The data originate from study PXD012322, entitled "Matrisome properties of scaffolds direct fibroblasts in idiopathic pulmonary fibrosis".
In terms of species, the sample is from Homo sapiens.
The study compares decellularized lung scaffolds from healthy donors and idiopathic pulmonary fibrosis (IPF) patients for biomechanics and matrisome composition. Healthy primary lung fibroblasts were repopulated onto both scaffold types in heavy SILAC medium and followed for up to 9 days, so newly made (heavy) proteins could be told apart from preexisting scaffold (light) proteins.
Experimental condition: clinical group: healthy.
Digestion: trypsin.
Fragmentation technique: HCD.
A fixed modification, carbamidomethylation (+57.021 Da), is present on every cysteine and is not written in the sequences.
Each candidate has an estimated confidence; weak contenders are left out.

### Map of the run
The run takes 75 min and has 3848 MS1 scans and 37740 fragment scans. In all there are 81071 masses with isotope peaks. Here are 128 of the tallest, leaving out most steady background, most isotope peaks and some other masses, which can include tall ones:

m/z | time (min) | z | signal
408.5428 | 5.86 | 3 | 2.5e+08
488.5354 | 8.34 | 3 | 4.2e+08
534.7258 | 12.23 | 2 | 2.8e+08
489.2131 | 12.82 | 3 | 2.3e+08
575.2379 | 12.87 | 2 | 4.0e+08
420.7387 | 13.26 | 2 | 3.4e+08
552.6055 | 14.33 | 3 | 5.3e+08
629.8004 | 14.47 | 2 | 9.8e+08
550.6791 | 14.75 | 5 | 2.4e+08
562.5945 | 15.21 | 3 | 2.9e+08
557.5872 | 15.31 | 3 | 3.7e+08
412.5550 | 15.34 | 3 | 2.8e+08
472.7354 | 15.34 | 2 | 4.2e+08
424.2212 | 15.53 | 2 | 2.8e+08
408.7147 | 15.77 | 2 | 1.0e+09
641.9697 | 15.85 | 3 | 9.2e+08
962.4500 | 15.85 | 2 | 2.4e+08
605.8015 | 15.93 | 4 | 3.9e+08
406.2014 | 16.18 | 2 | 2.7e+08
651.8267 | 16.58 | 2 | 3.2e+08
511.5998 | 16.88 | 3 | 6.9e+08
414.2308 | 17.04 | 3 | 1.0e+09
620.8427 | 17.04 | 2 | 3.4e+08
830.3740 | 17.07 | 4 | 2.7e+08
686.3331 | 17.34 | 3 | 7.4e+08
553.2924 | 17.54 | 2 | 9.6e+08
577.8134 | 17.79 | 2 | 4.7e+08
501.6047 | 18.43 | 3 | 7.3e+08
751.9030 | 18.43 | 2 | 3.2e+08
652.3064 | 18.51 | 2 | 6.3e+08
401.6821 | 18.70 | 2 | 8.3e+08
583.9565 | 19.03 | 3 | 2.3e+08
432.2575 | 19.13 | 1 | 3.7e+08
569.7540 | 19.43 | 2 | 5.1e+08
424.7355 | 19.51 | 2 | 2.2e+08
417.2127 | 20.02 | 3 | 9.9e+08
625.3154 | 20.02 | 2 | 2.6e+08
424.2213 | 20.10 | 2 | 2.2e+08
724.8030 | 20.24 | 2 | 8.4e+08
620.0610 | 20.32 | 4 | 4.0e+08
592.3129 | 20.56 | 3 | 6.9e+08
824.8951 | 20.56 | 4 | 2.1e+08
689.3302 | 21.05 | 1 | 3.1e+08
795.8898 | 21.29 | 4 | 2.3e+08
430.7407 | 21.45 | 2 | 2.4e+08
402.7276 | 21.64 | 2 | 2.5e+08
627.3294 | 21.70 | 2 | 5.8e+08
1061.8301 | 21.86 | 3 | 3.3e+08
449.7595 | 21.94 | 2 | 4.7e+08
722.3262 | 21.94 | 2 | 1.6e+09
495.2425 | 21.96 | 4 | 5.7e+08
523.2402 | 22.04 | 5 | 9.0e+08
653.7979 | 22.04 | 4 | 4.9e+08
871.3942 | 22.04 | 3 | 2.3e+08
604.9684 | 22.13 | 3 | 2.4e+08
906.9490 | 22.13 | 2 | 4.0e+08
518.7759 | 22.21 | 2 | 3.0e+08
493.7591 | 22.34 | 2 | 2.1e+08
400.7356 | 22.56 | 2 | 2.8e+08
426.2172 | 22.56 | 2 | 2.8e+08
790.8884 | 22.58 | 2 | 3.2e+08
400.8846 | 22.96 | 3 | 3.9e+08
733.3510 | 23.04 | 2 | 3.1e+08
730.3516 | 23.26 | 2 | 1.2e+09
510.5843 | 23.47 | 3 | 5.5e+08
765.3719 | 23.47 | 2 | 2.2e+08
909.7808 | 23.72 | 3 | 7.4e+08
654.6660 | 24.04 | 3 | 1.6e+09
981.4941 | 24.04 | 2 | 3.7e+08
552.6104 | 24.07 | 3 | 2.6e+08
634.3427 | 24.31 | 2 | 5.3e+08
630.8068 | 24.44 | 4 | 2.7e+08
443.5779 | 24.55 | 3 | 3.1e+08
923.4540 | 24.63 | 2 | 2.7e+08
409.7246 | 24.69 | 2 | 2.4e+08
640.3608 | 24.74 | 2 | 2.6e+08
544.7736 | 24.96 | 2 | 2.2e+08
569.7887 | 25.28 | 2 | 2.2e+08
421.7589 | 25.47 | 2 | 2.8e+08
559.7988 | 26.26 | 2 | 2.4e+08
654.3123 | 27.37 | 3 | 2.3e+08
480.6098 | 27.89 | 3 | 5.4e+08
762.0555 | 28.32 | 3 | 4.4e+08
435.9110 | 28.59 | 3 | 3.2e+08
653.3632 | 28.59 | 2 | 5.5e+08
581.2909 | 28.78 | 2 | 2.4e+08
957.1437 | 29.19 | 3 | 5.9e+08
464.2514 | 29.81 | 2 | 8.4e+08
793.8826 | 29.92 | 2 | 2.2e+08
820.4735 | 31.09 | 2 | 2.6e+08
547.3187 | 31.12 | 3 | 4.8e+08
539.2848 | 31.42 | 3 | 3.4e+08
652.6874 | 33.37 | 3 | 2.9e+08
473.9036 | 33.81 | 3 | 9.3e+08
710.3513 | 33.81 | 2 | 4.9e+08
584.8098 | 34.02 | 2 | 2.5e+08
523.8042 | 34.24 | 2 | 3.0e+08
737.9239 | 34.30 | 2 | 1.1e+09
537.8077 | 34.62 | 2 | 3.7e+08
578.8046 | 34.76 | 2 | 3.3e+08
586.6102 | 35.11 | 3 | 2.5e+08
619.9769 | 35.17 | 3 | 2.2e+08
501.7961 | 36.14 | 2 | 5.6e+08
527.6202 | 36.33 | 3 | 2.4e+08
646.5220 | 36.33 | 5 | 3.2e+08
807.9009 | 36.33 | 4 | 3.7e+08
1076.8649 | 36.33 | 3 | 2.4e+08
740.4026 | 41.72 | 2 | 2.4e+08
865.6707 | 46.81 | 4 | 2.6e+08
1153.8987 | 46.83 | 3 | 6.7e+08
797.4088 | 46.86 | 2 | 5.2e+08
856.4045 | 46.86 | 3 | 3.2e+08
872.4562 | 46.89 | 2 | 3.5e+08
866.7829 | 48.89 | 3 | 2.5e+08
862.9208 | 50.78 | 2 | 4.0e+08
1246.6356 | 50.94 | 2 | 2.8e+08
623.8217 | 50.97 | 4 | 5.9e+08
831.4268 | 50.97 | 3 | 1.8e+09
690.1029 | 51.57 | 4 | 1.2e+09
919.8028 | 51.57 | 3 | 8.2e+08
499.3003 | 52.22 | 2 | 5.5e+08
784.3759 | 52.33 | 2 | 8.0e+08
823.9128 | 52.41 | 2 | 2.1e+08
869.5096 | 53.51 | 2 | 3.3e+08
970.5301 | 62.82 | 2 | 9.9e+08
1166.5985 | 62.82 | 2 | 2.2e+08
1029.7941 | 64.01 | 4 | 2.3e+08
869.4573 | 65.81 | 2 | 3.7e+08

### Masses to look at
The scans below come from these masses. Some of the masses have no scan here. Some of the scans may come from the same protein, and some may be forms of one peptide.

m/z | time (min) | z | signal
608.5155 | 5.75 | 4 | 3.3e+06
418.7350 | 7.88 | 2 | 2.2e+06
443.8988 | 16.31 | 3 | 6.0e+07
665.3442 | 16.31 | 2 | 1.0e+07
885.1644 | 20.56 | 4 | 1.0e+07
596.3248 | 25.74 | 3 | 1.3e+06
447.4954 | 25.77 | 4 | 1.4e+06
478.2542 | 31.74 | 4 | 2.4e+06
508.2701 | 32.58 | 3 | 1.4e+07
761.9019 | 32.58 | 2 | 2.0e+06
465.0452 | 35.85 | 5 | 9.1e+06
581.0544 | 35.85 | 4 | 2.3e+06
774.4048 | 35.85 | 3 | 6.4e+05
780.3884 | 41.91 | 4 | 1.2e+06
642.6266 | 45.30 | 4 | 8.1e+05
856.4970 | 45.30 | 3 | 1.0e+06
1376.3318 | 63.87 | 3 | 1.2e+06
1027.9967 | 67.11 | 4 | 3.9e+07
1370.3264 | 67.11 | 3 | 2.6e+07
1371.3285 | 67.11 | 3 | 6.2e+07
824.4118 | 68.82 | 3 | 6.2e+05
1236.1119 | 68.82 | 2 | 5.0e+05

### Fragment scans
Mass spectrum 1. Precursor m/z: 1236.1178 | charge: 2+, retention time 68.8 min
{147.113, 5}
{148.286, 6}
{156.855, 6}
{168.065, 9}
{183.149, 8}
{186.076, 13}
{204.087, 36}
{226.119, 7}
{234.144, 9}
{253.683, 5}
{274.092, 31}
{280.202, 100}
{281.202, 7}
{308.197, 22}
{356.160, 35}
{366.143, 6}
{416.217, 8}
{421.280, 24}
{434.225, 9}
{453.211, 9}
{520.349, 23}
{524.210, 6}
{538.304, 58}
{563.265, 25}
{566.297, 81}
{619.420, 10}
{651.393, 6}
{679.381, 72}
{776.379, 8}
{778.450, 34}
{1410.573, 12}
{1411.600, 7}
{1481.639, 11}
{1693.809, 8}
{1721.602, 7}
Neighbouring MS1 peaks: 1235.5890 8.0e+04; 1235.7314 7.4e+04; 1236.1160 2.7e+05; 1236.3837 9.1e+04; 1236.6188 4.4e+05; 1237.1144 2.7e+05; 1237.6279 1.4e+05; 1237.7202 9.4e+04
Assignment: (pyro)-QFPPILVVLASSESEDNVEEASK
Reliability: 0.99
Other candidates: -
From: Collagen alpha-6(VI) chain (COL6A6, A6NMZ7)
Peaks accounted for: 147.113 (y1+) | 234.144 (y2+) | 308.197 (internal PPI) | 356.160 (b3+) | 416.217 (y4-H2O+) | 421.280 (internal PPIL) | 434.225 (y4+) | 453.211 (b4+) | 520.349 (internal PPILV) | 538.304 (a5+) | 563.265 (y5+) | 566.297 (b5+) | 619.420 (internal PPILVV) | 679.381 (b6+) | 776.379 (y7+) | 778.450 (b7+) | 1410.573 (y13+) | 1481.639 (y14+)

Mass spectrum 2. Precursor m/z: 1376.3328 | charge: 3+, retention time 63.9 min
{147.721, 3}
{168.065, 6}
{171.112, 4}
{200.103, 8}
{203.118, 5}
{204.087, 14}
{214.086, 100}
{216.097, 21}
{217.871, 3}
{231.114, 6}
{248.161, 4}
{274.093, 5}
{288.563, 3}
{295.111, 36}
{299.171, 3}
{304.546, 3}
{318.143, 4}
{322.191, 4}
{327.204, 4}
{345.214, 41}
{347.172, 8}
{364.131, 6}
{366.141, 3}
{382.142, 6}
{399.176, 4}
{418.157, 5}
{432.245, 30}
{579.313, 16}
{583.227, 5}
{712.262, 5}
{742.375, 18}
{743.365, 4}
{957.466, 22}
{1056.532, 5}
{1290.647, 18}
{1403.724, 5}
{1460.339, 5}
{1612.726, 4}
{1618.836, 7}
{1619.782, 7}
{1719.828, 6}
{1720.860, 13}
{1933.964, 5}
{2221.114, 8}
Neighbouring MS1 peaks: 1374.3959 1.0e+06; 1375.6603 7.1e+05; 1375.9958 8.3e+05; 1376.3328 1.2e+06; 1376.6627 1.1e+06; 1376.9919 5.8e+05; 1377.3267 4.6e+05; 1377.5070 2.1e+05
Assignment: FM(ox)SQSDISNAIDQMAHIGQTTLTGSALSFVSQYFSPTK with an M+2 precursor
Reliability: 0.85
Other candidates: -
From: Collagen alpha-6(VI) chain (COL6A6, A6NMZ7)
Peaks accounted for: 171.112 (internal IG) | 216.097 (internal SQ) | 231.114 (b2-CH4SO+) | 248.161 (y2+) | 295.111 (b2+) | 299.171 (internal NAI) | 318.143 (b3-CH4SO+) | 327.204 (y3-H2O+) | 345.214 (y3+) | 364.131 (b3-H2O+) | 382.142 (b3+) | 418.157 (internal SQSD) | 432.245 (y4+) | 579.313 (y5+) | 712.262 (b6+) | 742.375 (y6+) | 957.466 (y8+) | 1056.532 (y9+) | 1290.647 (y11+) | 1403.724 (y12+) | 1618.836 (y15+) | 1619.782 (b31-NH3++) | 1719.828 (y16+) | 1933.964 (y18+)

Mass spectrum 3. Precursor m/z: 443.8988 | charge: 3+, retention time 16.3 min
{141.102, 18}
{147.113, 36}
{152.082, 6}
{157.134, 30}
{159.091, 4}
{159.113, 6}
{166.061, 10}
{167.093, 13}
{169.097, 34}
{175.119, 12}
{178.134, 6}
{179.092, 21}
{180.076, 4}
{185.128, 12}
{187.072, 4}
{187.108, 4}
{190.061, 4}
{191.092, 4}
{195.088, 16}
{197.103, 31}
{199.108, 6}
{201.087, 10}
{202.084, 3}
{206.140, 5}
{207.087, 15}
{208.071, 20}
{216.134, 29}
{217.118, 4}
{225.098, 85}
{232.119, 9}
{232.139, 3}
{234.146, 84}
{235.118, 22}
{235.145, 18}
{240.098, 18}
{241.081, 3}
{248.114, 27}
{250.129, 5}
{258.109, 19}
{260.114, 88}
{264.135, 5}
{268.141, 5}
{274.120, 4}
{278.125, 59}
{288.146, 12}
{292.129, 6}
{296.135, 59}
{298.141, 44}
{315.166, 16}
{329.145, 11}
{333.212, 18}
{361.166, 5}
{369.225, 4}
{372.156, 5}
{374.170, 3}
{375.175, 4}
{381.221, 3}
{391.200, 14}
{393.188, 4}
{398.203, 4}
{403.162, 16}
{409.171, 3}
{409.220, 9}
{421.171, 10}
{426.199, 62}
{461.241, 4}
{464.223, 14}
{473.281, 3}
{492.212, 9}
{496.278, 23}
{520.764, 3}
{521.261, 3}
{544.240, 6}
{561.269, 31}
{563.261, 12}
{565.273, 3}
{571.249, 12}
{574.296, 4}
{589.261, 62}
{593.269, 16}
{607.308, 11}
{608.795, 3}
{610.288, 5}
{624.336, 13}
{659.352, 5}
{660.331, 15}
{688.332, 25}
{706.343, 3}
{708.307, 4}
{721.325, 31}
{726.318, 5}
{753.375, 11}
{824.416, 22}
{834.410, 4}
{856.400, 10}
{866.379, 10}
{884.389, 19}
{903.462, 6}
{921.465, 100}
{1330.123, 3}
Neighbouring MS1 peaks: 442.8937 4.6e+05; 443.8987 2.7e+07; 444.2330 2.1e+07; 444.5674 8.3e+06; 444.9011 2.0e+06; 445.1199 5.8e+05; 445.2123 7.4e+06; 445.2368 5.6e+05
Assignment: IASHPAEQYVSK
Reliability: 0.99
Other candidates: -
From: Collagen alpha-6(VI) chain (COL6A6, A6NMZ7)
Peaks accounted for: 147.113 (y1+) | 157.134 (a2+) | 185.128 (b2+) | 216.134 (y2-H2O+) | 217.118 (y2-NH3+) | 234.146 (y2+) | 278.125 (internal ASH-H2O) | 296.135 (internal ASH) | 298.141 (internal PAE) | 329.145 (internal AEQ) | 333.212 (y3+) | 381.221 (a4+) | 391.200 (internal QYV) | 393.188 (internal ASHP) | 403.162 (internal EQY-H2O) | 409.220 (b4+) | 421.171 (internal EQY) | 426.199 (internal PAEQ) | 461.241 (y8++) | 492.212 (internal AEQY) | 496.278 (y4+) | 520.764 (y9-H2O++) | 521.261 (y9-NH3++) | 589.261 (internal PAEQY) | 607.308 (y5-NH3+) | 608.795 (y11++) | 624.336 (y5+) | 688.332 (b7-H2O+) | 706.343 (b7+) | 753.375 (y6+) | 824.416 (y7+) | 834.410 (b8+) | 903.462 (y8-H2O+) | 921.465 (y8+)

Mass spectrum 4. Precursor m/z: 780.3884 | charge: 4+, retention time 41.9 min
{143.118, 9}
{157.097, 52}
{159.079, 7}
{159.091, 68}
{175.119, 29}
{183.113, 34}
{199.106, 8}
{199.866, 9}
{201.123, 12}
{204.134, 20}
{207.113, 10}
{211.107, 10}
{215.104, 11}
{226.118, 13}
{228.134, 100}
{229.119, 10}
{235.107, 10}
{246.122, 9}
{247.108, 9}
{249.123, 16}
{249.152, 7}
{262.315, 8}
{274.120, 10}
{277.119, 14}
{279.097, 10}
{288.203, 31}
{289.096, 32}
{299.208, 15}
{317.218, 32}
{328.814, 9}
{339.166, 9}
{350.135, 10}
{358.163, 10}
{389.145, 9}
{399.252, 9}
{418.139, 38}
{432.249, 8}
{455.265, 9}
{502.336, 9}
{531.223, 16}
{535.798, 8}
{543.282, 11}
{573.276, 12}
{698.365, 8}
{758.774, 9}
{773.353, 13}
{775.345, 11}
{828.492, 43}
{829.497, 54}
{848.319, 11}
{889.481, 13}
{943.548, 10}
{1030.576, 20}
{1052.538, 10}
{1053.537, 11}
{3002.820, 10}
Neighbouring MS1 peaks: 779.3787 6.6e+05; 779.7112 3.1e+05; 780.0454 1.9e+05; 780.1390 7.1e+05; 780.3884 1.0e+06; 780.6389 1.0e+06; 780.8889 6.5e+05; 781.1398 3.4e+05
Assignment: VGAVQYADSWDLEFEINKYSNKQDLGK with an M+1 precursor
Reliability: 0.90
Other candidates: -
From: Collagen alpha-6(VI) chain (COL6A6, A6NMZ7)
Peaks accounted for: 157.097 (b2+) | 159.091 (immonium W) | 204.134 (y2+) | 228.134 (b3+) | 299.208 (y3-H2O+) | 317.218 (y3+) | 350.135 (internal YAD) | 358.163 (internal DLE) | 389.145 (internal DSW) | 432.249 (y4+) | 455.265 (b5+) | 543.282 (y5-NH3+) | 889.481 (y8+) | 1052.538 (y9+) | 1053.537 (y9+ 13C)

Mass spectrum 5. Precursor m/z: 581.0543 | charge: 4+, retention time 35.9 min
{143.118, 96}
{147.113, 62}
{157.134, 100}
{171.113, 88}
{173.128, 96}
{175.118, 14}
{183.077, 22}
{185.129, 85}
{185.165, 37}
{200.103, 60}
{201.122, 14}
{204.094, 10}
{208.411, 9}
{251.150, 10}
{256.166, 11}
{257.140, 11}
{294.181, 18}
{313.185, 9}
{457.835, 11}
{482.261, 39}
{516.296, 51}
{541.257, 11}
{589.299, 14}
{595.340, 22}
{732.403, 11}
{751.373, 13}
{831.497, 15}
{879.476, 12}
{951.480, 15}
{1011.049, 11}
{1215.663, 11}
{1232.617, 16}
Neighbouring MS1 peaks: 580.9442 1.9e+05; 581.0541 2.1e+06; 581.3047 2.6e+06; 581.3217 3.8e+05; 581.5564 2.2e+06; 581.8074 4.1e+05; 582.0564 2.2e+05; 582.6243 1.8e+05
Assignment: VALAQYSDKLHSEFHLSTFK
Reliability: 0.90
Other candidates: -
From: Collagen alpha-6(VI) chain (COL6A6, A6NMZ7)
Peaks accounted for: 143.118 (a2+) | 147.113 (y1+) | 171.113 (b2+) | 256.166 (internal ALA) | 294.181 (y2+) | 313.185 (internal LAQ) | 482.261 (y4+) | 595.340 (y5+) | 732.403 (y6+) | 879.476 (y7+) | 1232.617 (y10+)

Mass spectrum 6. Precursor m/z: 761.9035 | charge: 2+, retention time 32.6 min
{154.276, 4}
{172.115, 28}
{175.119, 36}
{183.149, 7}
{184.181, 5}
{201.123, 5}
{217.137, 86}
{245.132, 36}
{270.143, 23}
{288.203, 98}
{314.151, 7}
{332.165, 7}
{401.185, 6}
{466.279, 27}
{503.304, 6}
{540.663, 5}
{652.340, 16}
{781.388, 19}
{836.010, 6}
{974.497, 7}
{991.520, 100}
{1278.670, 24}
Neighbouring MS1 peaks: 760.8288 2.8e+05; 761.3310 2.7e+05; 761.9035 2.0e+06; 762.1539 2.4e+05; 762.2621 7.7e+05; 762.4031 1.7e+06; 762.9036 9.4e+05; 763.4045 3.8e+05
Assignment: MISSLPIEADKYR
Reliability: 0.99
Other candidates: -
From: Collagen alpha-6(VI) chain (COL6A6, A6NMZ7)
Peaks accounted for: 175.119 (y1+) | 201.123 (internal IS) | 217.137 (a2+) | 245.132 (b2+) | 314.151 (b3-H2O+) | 332.165 (b3+) | 401.185 (b4-H2O+) | 466.279 (y3+) | 652.340 (y5+) | 781.388 (y6+) | 974.497 (y8-NH3+) | 991.520 (y8+) | 1278.670 (y11+)

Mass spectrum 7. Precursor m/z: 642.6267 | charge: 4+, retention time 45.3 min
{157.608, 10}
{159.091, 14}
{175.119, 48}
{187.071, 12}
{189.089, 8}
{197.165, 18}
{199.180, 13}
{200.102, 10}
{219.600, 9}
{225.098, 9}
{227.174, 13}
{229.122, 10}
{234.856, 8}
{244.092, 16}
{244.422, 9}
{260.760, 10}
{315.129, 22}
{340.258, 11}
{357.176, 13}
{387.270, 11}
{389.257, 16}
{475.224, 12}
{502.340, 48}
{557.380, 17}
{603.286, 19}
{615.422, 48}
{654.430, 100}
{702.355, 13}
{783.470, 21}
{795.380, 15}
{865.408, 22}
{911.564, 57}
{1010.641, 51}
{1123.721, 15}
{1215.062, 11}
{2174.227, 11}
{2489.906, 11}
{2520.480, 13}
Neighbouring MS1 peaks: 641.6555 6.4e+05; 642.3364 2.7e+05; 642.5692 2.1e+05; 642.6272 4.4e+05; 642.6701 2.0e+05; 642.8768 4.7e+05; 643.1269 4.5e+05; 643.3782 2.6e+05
Assignment: KFLILITDGEAQDIVKEPAVVLR
Reliability: 0.99
Other candidates: -
From: Collagen alpha-6(VI) chain (COL6A6, A6NMZ7)
Peaks accounted for: 175.119 (y1+) | 187.071 (internal GE) | 199.180 (internal LI-CO) | 200.102 (internal AQ) | 227.174 (internal LI) | 244.092 (internal QD) | 315.129 (internal AQD) | 340.258 (internal LIL) | 357.176 (internal QDI) | 387.270 (y3+) | 389.257 (b3+) | 502.340 (b4+) | 557.380 (y5+) | 615.422 (b5+) | 654.430 (y6+) | 783.470 (y7+) | 911.564 (y8+) | 1010.641 (y9+) | 1123.721 (y10+)

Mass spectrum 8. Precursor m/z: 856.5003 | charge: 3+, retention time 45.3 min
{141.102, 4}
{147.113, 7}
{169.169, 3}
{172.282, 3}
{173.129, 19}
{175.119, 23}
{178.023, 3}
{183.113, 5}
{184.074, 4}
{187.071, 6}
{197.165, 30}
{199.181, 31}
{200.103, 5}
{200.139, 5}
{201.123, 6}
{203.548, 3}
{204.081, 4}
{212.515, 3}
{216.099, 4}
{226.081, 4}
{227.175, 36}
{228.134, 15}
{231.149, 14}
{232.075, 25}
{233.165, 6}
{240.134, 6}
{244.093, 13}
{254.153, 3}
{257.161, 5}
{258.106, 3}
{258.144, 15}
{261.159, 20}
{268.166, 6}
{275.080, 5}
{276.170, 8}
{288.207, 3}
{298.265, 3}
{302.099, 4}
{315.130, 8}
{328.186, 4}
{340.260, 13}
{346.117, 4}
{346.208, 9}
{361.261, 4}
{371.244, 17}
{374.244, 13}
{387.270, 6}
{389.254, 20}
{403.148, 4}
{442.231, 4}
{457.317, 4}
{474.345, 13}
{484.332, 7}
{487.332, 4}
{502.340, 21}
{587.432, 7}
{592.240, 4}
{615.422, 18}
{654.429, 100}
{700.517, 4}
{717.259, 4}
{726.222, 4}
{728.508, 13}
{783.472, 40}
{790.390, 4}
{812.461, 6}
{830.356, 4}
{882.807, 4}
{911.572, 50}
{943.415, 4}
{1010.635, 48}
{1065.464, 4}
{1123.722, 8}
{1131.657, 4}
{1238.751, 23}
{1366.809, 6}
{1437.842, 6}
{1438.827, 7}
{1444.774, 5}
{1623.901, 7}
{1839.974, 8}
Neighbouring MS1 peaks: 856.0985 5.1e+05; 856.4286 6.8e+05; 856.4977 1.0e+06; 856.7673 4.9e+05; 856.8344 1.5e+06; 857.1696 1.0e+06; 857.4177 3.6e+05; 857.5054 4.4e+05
Same neutral mass as scan 7, at another charge and at about the same time. Recurring here: scan 7's b5+, y1+, y3+, y6+, y7+, y8+, y9+ and y10+.
Assignment: KFLILITDGEAQDIVKEPAVVLR
Reliability: 0.99
Other candidates: -
From: Collagen alpha-6(VI) chain (COL6A6, A6NMZ7)
Peaks accounted for: 175.119 (y1+) | 187.071 (internal GE) | 199.181 (internal LI-CO) | 200.103 (internal AQ) | 216.099 (internal QD-CO) | 227.175 (internal LI) | 233.165 (internal FL-CO) | 240.134 (internal KE-H2O) | 244.093 (internal QD) | 258.144 (internal KE) | 261.159 (internal FL) | 268.166 (internal PAV) | 276.170 (b2+) | 288.207 (y2+) | 302.099 (internal DGE) | 315.130 (internal AQD) | 328.186 (internal DIV) | 340.260 (internal LIL) | 361.261 (a3+) | 371.244 (b3-H2O+) | 374.244 (internal FLI) | 387.270 (y3+) | 389.254 (b3+) | 403.148 (internal TDGE) | 474.345 (a4+) | 484.332 (b4-H2O+) | 502.340 (b4+) | 587.432 (a5+) | 615.422 (b5+) | 654.429 (y6+) | 700.517 (a6+) | 728.508 (b6+) | 783.472 (y7+) | 812.461 (y15++) | 911.572 (y8+) | 1010.635 (y9+) | 1123.722 (y10+) | 1131.657 (b21-H2O++) | 1238.751 (y11+) | 1366.809 (y12+) | 1437.842 (y13+) | 1444.774 (b13+) | 1623.901 (y15+) | 1839.974 (y17+)

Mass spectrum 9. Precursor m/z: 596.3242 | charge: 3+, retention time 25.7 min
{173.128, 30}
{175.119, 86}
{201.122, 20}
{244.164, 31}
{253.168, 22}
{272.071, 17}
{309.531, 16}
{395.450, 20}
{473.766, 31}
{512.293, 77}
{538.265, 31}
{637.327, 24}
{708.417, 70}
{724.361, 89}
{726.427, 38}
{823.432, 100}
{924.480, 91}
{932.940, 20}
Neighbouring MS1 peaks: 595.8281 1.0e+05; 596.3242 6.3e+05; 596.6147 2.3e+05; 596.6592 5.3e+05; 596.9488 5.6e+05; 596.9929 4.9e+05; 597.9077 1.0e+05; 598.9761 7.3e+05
Assignment: LRNQITHTVSVFSER
Reliability: 0.99
Other candidates: -
From: Collagen alpha-6(VI) chain (COL6A6, A6NMZ7)
Peaks accounted for: 173.128 (internal TV-CO) | 175.119 (y1+) | 201.122 (internal TV) | 253.168 (b2-NH3+) | 473.766 (b8-H2O++) | 512.293 (b4+) | 538.265 (y4+) | 637.327 (y5+) | 708.417 (b6-H2O+) | 724.361 (y6+) | 726.427 (b6+) | 823.432 (y7+) | 924.480 (y8+)

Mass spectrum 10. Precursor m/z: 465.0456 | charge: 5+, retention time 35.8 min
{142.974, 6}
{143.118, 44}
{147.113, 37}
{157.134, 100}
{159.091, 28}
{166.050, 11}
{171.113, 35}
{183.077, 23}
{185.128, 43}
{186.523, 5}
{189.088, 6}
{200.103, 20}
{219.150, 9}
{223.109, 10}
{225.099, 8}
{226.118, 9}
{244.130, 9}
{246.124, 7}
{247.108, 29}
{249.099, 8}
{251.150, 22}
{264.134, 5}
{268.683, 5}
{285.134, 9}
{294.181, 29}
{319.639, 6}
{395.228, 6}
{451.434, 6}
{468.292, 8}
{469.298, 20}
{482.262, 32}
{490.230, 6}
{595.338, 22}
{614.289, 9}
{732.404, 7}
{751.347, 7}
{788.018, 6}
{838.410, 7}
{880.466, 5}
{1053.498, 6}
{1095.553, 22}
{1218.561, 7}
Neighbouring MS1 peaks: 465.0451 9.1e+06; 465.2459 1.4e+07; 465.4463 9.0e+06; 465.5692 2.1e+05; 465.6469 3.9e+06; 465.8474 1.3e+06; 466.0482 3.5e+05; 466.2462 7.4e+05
Same neutral mass as scan 5, in a different charge state and at about the same time. Recurring here: that scan's b2+, y1+, y2+, y4+, y5+ and y6+.
Assignment: VALAQYSDKLHSEFHLSTFK
Reliability: 0.90
Other candidates: -
From: Collagen alpha-6(VI) chain (COL6A6, A6NMZ7)
Peaks accounted for: 143.118 (a2+) | 147.113 (y1+) | 171.113 (b2+) | 294.181 (y2+) | 395.228 (y3+) | 482.262 (y4+) | 595.338 (y5+) | 732.404 (y6+) | 1095.553 (y9+)

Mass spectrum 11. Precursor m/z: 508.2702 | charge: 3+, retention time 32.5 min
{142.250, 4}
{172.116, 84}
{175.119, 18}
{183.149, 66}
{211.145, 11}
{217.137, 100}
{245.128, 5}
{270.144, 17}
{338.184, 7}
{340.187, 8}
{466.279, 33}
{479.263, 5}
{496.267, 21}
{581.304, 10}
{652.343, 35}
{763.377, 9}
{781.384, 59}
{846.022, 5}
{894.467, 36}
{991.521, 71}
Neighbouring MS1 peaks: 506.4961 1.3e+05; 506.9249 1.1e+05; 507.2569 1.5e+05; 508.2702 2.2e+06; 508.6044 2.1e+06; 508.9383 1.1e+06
The same neutral mass as scan 6, in a different charge state and at about the same time. Recurring here: that scan's b2+, y1+, y3+, y5+, y6+ and y8+.
Assignment: MISSLPIEADKYR
Reliability: 0.99
Other candidates: -
From: Collagen alpha-6(VI) chain (COL6A6, A6NMZ7)
Peaks accounted for: 175.119 (y1+) | 183.149 (internal LP-CO) | 211.145 (internal LP) | 217.137 (a2+) | 245.128 (b2+) | 338.184 (y2+) | 340.187 (internal PIE) | 466.279 (y3+) | 496.267 (y8++) | 581.304 (y4+) | 652.343 (y5+) | 763.377 (y6-H2O+) | 781.384 (y6+) | 894.467 (y7+) | 991.521 (y8+)

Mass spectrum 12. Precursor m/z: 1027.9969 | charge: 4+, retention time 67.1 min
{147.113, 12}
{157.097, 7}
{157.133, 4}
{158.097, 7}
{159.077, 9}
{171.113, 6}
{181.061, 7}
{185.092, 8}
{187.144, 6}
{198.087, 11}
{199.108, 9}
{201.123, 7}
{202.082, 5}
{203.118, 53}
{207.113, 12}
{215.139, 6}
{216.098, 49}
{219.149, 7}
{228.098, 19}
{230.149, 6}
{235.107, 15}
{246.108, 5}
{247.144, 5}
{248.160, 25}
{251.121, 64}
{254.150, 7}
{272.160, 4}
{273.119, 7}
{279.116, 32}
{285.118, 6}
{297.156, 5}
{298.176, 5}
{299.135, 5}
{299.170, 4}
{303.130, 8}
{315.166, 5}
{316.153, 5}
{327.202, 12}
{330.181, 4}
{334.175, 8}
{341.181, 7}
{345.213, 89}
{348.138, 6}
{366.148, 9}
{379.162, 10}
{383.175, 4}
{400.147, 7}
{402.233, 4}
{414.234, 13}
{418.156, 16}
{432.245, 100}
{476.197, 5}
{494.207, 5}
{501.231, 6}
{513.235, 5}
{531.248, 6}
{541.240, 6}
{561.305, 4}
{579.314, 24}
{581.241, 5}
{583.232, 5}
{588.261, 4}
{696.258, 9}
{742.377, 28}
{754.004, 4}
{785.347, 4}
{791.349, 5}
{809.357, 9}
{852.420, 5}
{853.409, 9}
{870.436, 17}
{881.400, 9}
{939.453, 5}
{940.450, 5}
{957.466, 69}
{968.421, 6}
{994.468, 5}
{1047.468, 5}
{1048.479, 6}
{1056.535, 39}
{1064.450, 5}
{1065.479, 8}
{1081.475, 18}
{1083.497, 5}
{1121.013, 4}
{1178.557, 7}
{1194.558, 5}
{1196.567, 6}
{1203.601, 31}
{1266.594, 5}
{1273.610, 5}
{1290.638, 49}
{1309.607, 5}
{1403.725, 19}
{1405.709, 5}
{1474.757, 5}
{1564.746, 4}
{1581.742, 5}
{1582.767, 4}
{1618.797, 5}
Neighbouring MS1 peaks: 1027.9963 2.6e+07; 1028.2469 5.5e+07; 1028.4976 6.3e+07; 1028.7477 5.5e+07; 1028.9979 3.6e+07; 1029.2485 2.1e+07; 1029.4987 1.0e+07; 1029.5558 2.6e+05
Assignment: FMSQSDISNAIDQMAHIGQTTLTGSALSFVSQYFSPTK
Reliability: 0.99
Other candidates: -
From: Collagen alpha-6(VI) chain (COL6A6, A6NMZ7)
Peaks accounted for: 147.113 (y1+) | 157.097 (internal SP-CO) | 159.077 (internal TG) | 171.113 (internal IG) | 185.092 (internal SP) | 187.144 (internal TL-CO) | 198.087 (internal SQ-H2O) | 199.108 (internal PT) | 201.123 (internal IS) | 202.082 (internal SN) | 207.113 (internal SF-CO) | 215.139 (internal TL) | 216.098 (internal SQ) | 219.149 (internal FV-CO) | 228.098 (internal TGS-H2O) | 230.149 (y2-H2O+) | 235.107 (internal SF) | 246.108 (internal TGS) | 247.144 (internal FV) | 248.160 (y2+) | 251.121 (a2+) | 254.150 (internal LTG-H2O) | 272.160 (internal LTG) | 273.119 (internal SNA) | 279.116 (b2+) | 285.118 (internal SQS-H2O) | 297.156 (internal ISN-H2O) | 299.170 (internal NAI) | 303.130 (internal SQS) | 315.166 (internal ISN) | 327.202 (y3-H2O+) | 334.175 (internal SFV) | 345.213 (y3+) | 348.138 (b3-H2O+) | 366.148 (b3+) | 379.162 (internal SQY) | 414.234 (y4-H2O+) | 418.156 (internal SQSD) | 432.245 (y4+) | 476.197 (b4-H2O+) | 494.207 (b4+) | 561.305 (y5-H2O+) | 579.314 (y5+) | 581.241 (b5+) | 742.377 (y6+) | 809.357 (b7+) | 852.420 (y7-H2O+) | 853.409 (y7-NH3+) | 870.436 (y7+) | 939.453 (y8-H2O+) | 940.450 (y8-H2O+ 13C) | 957.466 (y8+) | 1056.535 (y9+) | 1203.601 (y10+) | 1273.610 (y11-NH3+) | 1290.638 (y11+) | 1309.607 (b25-NH3++) | 1403.725 (y12+) | 1474.757 (y13+) | 1618.797 (y15+)

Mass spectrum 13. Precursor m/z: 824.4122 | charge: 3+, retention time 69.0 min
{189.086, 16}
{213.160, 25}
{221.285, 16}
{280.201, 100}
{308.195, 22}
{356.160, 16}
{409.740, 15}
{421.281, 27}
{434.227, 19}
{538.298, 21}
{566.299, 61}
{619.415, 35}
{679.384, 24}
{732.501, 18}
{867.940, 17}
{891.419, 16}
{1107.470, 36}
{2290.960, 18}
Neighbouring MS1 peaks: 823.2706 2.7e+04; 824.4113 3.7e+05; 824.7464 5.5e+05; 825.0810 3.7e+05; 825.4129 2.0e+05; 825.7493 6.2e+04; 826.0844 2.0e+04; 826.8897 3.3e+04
Same neutral mass as scan 1, at another charge and at about the same time. The peaks in common include scan 1's b3+, b5+, b6+ and y4+.
Assignment: (pyro)-QFPPILVVLASSESEDNVEEASK
Reliability: 0.90
Other candidates: -
From: Collagen alpha-6(VI) chain (COL6A6, A6NMZ7)
Peaks accounted for: 308.195 (internal PPI) | 356.160 (b3+) | 421.281 (internal PPIL) | 434.227 (y4+) | 566.299 (b5+) | 679.384 (b6+) | 891.419 (y8+) | 1107.470 (y10+)

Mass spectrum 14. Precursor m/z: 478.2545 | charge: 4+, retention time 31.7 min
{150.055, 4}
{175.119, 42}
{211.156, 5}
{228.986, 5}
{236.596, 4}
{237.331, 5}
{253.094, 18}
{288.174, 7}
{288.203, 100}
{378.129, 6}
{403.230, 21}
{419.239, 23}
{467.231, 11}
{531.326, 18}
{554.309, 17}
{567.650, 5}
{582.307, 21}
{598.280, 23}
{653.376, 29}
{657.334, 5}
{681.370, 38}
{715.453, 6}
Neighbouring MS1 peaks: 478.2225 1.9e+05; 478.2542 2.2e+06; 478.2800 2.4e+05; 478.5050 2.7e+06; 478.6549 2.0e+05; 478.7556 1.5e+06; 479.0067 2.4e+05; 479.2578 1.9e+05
Assignment: RVYYVHDFDALKDIR
Reliability: 0.99
Other candidates: -
From: Collagen alpha-6(VI) chain (COL6A6, A6NMZ7)
Peaks accounted for: 175.119 (y1+) | 253.094 (internal HD) | 288.203 (y2+) | 378.129 (internal DFD) | 403.230 (y3+) | 419.239 (b3+) | 467.231 (b7++) | 531.326 (y4+) | 554.309 (a4+) | 582.307 (b4+) | 598.280 (b9++) | 653.376 (a5+) | 681.370 (b5+) | 715.453 (y6+)

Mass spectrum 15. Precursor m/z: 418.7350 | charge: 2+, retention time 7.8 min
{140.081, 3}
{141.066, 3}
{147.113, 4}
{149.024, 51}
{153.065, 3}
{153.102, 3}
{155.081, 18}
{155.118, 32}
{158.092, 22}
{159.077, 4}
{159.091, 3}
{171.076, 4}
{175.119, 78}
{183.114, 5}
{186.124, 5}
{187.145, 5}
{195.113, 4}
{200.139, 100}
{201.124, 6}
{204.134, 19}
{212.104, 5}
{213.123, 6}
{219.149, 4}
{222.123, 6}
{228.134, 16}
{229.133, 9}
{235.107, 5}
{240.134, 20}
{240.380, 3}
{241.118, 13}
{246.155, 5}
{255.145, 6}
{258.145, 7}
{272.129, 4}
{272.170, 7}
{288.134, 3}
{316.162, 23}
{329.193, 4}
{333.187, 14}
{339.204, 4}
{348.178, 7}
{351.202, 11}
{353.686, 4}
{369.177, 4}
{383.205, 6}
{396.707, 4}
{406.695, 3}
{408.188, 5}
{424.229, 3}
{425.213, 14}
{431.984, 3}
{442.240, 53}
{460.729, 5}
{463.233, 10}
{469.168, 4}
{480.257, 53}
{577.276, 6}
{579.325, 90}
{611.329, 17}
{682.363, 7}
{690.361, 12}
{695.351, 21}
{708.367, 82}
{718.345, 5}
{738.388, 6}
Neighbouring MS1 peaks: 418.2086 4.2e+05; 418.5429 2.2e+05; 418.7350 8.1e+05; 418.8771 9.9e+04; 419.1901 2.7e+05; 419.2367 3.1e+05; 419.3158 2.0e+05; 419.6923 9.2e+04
Assignment: KEVFSAR
Reliability: 0.99
Other candidates: -
From: Collagen alpha-6(VI) chain (COL6A6, A6NMZ7)
Peaks accounted for: 141.066 (internal SA-H2O) | 158.092 (y1-NH3+) | 159.077 (internal SA) | 175.119 (y1+) | 229.133 (y2-NH3+) | 235.107 (internal FS) | 240.134 (b2-H2O+) | 241.118 (b2-NH3+) | 246.155 (y2+) | 258.145 (b2+) | 316.162 (y3-NH3+) | 333.187 (y3+) | 339.204 (b3-H2O+) | 463.233 (y4-NH3+) | 480.257 (y4+) | 579.325 (y5+) | 690.361 (y6-H2O+) | 708.367 (y6+)

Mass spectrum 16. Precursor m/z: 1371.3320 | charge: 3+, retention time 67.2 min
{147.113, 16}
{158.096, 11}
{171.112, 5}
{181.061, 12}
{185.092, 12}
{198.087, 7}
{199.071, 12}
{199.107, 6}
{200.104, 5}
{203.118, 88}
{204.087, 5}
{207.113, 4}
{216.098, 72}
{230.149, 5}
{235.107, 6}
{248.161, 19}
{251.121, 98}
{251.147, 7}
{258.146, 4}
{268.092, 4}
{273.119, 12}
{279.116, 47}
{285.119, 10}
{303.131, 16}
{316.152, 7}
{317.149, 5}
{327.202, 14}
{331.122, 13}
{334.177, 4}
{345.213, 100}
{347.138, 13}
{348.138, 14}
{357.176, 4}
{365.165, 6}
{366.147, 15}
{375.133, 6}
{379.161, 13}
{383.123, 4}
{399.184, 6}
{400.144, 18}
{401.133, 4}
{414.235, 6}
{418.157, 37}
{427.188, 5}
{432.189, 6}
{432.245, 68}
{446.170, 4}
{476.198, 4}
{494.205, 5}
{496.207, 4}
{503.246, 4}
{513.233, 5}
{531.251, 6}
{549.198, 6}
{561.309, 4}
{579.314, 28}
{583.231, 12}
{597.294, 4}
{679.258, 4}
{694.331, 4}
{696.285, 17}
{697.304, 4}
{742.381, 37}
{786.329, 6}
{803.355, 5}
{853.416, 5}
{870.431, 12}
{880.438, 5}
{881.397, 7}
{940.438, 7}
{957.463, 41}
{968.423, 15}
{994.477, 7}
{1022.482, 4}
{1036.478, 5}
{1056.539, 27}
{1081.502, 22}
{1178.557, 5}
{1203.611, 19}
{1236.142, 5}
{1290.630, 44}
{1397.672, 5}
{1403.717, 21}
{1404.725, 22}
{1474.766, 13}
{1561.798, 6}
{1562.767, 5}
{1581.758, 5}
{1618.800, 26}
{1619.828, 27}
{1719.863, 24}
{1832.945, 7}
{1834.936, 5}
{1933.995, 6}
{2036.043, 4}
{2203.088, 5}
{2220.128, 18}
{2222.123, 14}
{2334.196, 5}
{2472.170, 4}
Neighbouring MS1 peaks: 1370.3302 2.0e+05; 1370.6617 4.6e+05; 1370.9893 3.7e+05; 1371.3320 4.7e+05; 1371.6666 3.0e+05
Assignment: FMSQSDISNAIDQMAHIGQTTLTGSALSFVSQYFSPTK with an M+3 precursor
Reliability: 0.95
Other candidates: -
From: Collagen alpha-6(VI) chain (COL6A6, A6NMZ7)
Peaks accounted for: 147.113 (y1+) | 171.112 (internal IG) | 185.092 (internal SP) | 198.087 (internal SQ-H2O) | 199.107 (internal PT) | 207.113 (internal SF-CO) | 216.098 (internal SQ) | 230.149 (y2-H2O+) | 235.107 (internal SF) | 248.161 (y2+) | 251.121 (a2+) | 273.119 (internal SNA) | 279.116 (b2+) | 285.119 (internal SQS-H2O) | 303.131 (internal SQS) | 316.152 (internal SDI) | 327.202 (y3-H2O+) | 334.177 (internal SFV) | 345.213 (y3+) | 347.138 (internal MSQ) | 348.138 (b3-H2O+) | 357.176 (internal IDQ) | 366.147 (b3+) | 375.133 (internal DQM) | 379.161 (internal SQY) | 414.235 (y4-H2O+) | 418.157 (internal SQSD) | 432.245 (y4+) | 446.170 (internal DQMA) | 476.198 (b4-H2O+) | 494.205 (b4+) | 561.309 (y5-H2O+) | 579.314 (y5+) | 742.381 (y6+) | 853.416 (y7-NH3+) | 870.431 (y7+) | 940.438 (y8-NH3+) | 957.463 (y8+) | 1056.539 (y9+) | 1203.611 (y10+) | 1290.630 (y11+) | 1403.717 (y12+) | 1404.725 (y12+ 13C) | 1474.766 (y13+) | 1561.798 (y14+) | 1618.800 (y15+) | 1719.863 (y16+) | 1832.945 (y17+) | 1933.995 (y18+) | 2203.088 (y21-NH3+) | 2220.128 (y21+)

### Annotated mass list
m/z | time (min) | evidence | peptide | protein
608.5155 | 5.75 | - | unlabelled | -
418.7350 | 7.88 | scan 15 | KEVFSAR | COL6A6
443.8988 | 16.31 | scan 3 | IASHPAEQYVSK | COL6A6
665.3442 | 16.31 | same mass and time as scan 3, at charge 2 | IASHPAEQYVSK | COL6A6
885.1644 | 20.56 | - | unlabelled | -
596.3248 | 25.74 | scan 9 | LRNQITHTVSVFSER | COL6A6
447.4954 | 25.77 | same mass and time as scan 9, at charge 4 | LRNQITHTVSVFSER | COL6A6
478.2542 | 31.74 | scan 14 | RVYYVHDFDALKDIR | COL6A6
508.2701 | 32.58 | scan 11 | MISSLPIEADKYR | COL6A6
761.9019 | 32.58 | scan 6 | MISSLPIEADKYR | COL6A6
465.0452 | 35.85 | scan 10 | VALAQYSDKLHSEFHLSTFK | COL6A6
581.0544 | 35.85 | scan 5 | VALAQYSDKLHSEFHLSTFK | COL6A6
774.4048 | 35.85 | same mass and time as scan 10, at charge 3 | VALAQYSDKLHSEFHLSTFK | COL6A6
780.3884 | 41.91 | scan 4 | VGAVQYADSWDLEFEINKYSNKQDLGK with an M+1 precursor | COL6A6
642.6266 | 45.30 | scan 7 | KFLILITDGEAQDIVKEPAVVLR | COL6A6
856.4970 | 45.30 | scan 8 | KFLILITDGEAQDIVKEPAVVLR | COL6A6
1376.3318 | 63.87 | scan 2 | FM(ox)SQSDISNAIDQMAHIGQTTLTGSALSFVSQYFSPTK with an M+2 precursor | COL6A6
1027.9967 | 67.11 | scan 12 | FMSQSDISNAIDQMAHIGQTTLTGSALSFVSQYFSPTK | COL6A6
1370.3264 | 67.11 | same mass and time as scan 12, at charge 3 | FMSQSDISNAIDQMAHIGQTTLTGSALSFVSQYFSPTK | COL6A6
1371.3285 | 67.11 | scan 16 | FMSQSDISNAIDQMAHIGQTTLTGSALSFVSQYFSPTK with an M+3 precursor | COL6A6
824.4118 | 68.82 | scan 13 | (pyro)-QFPPILVVLASSESEDNVEEASK | COL6A6
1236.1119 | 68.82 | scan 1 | (pyro)-QFPPILVVLASSESEDNVEEASK | COL6A6

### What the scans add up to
- Scans 1, 2, 3, 4, 5, 6, 7, 8, 9, 10, 11, 12, 13, 14, 15 and 16: 10 peptides of Collagen alpha-6(VI) chain (COL6A6, A6NMZ7). These scans cover residues 53-85, 130-152, 317-323, 378-389, 407-421, 475-501, 589-603, 679-716 and 724-746 of its 2263 residues.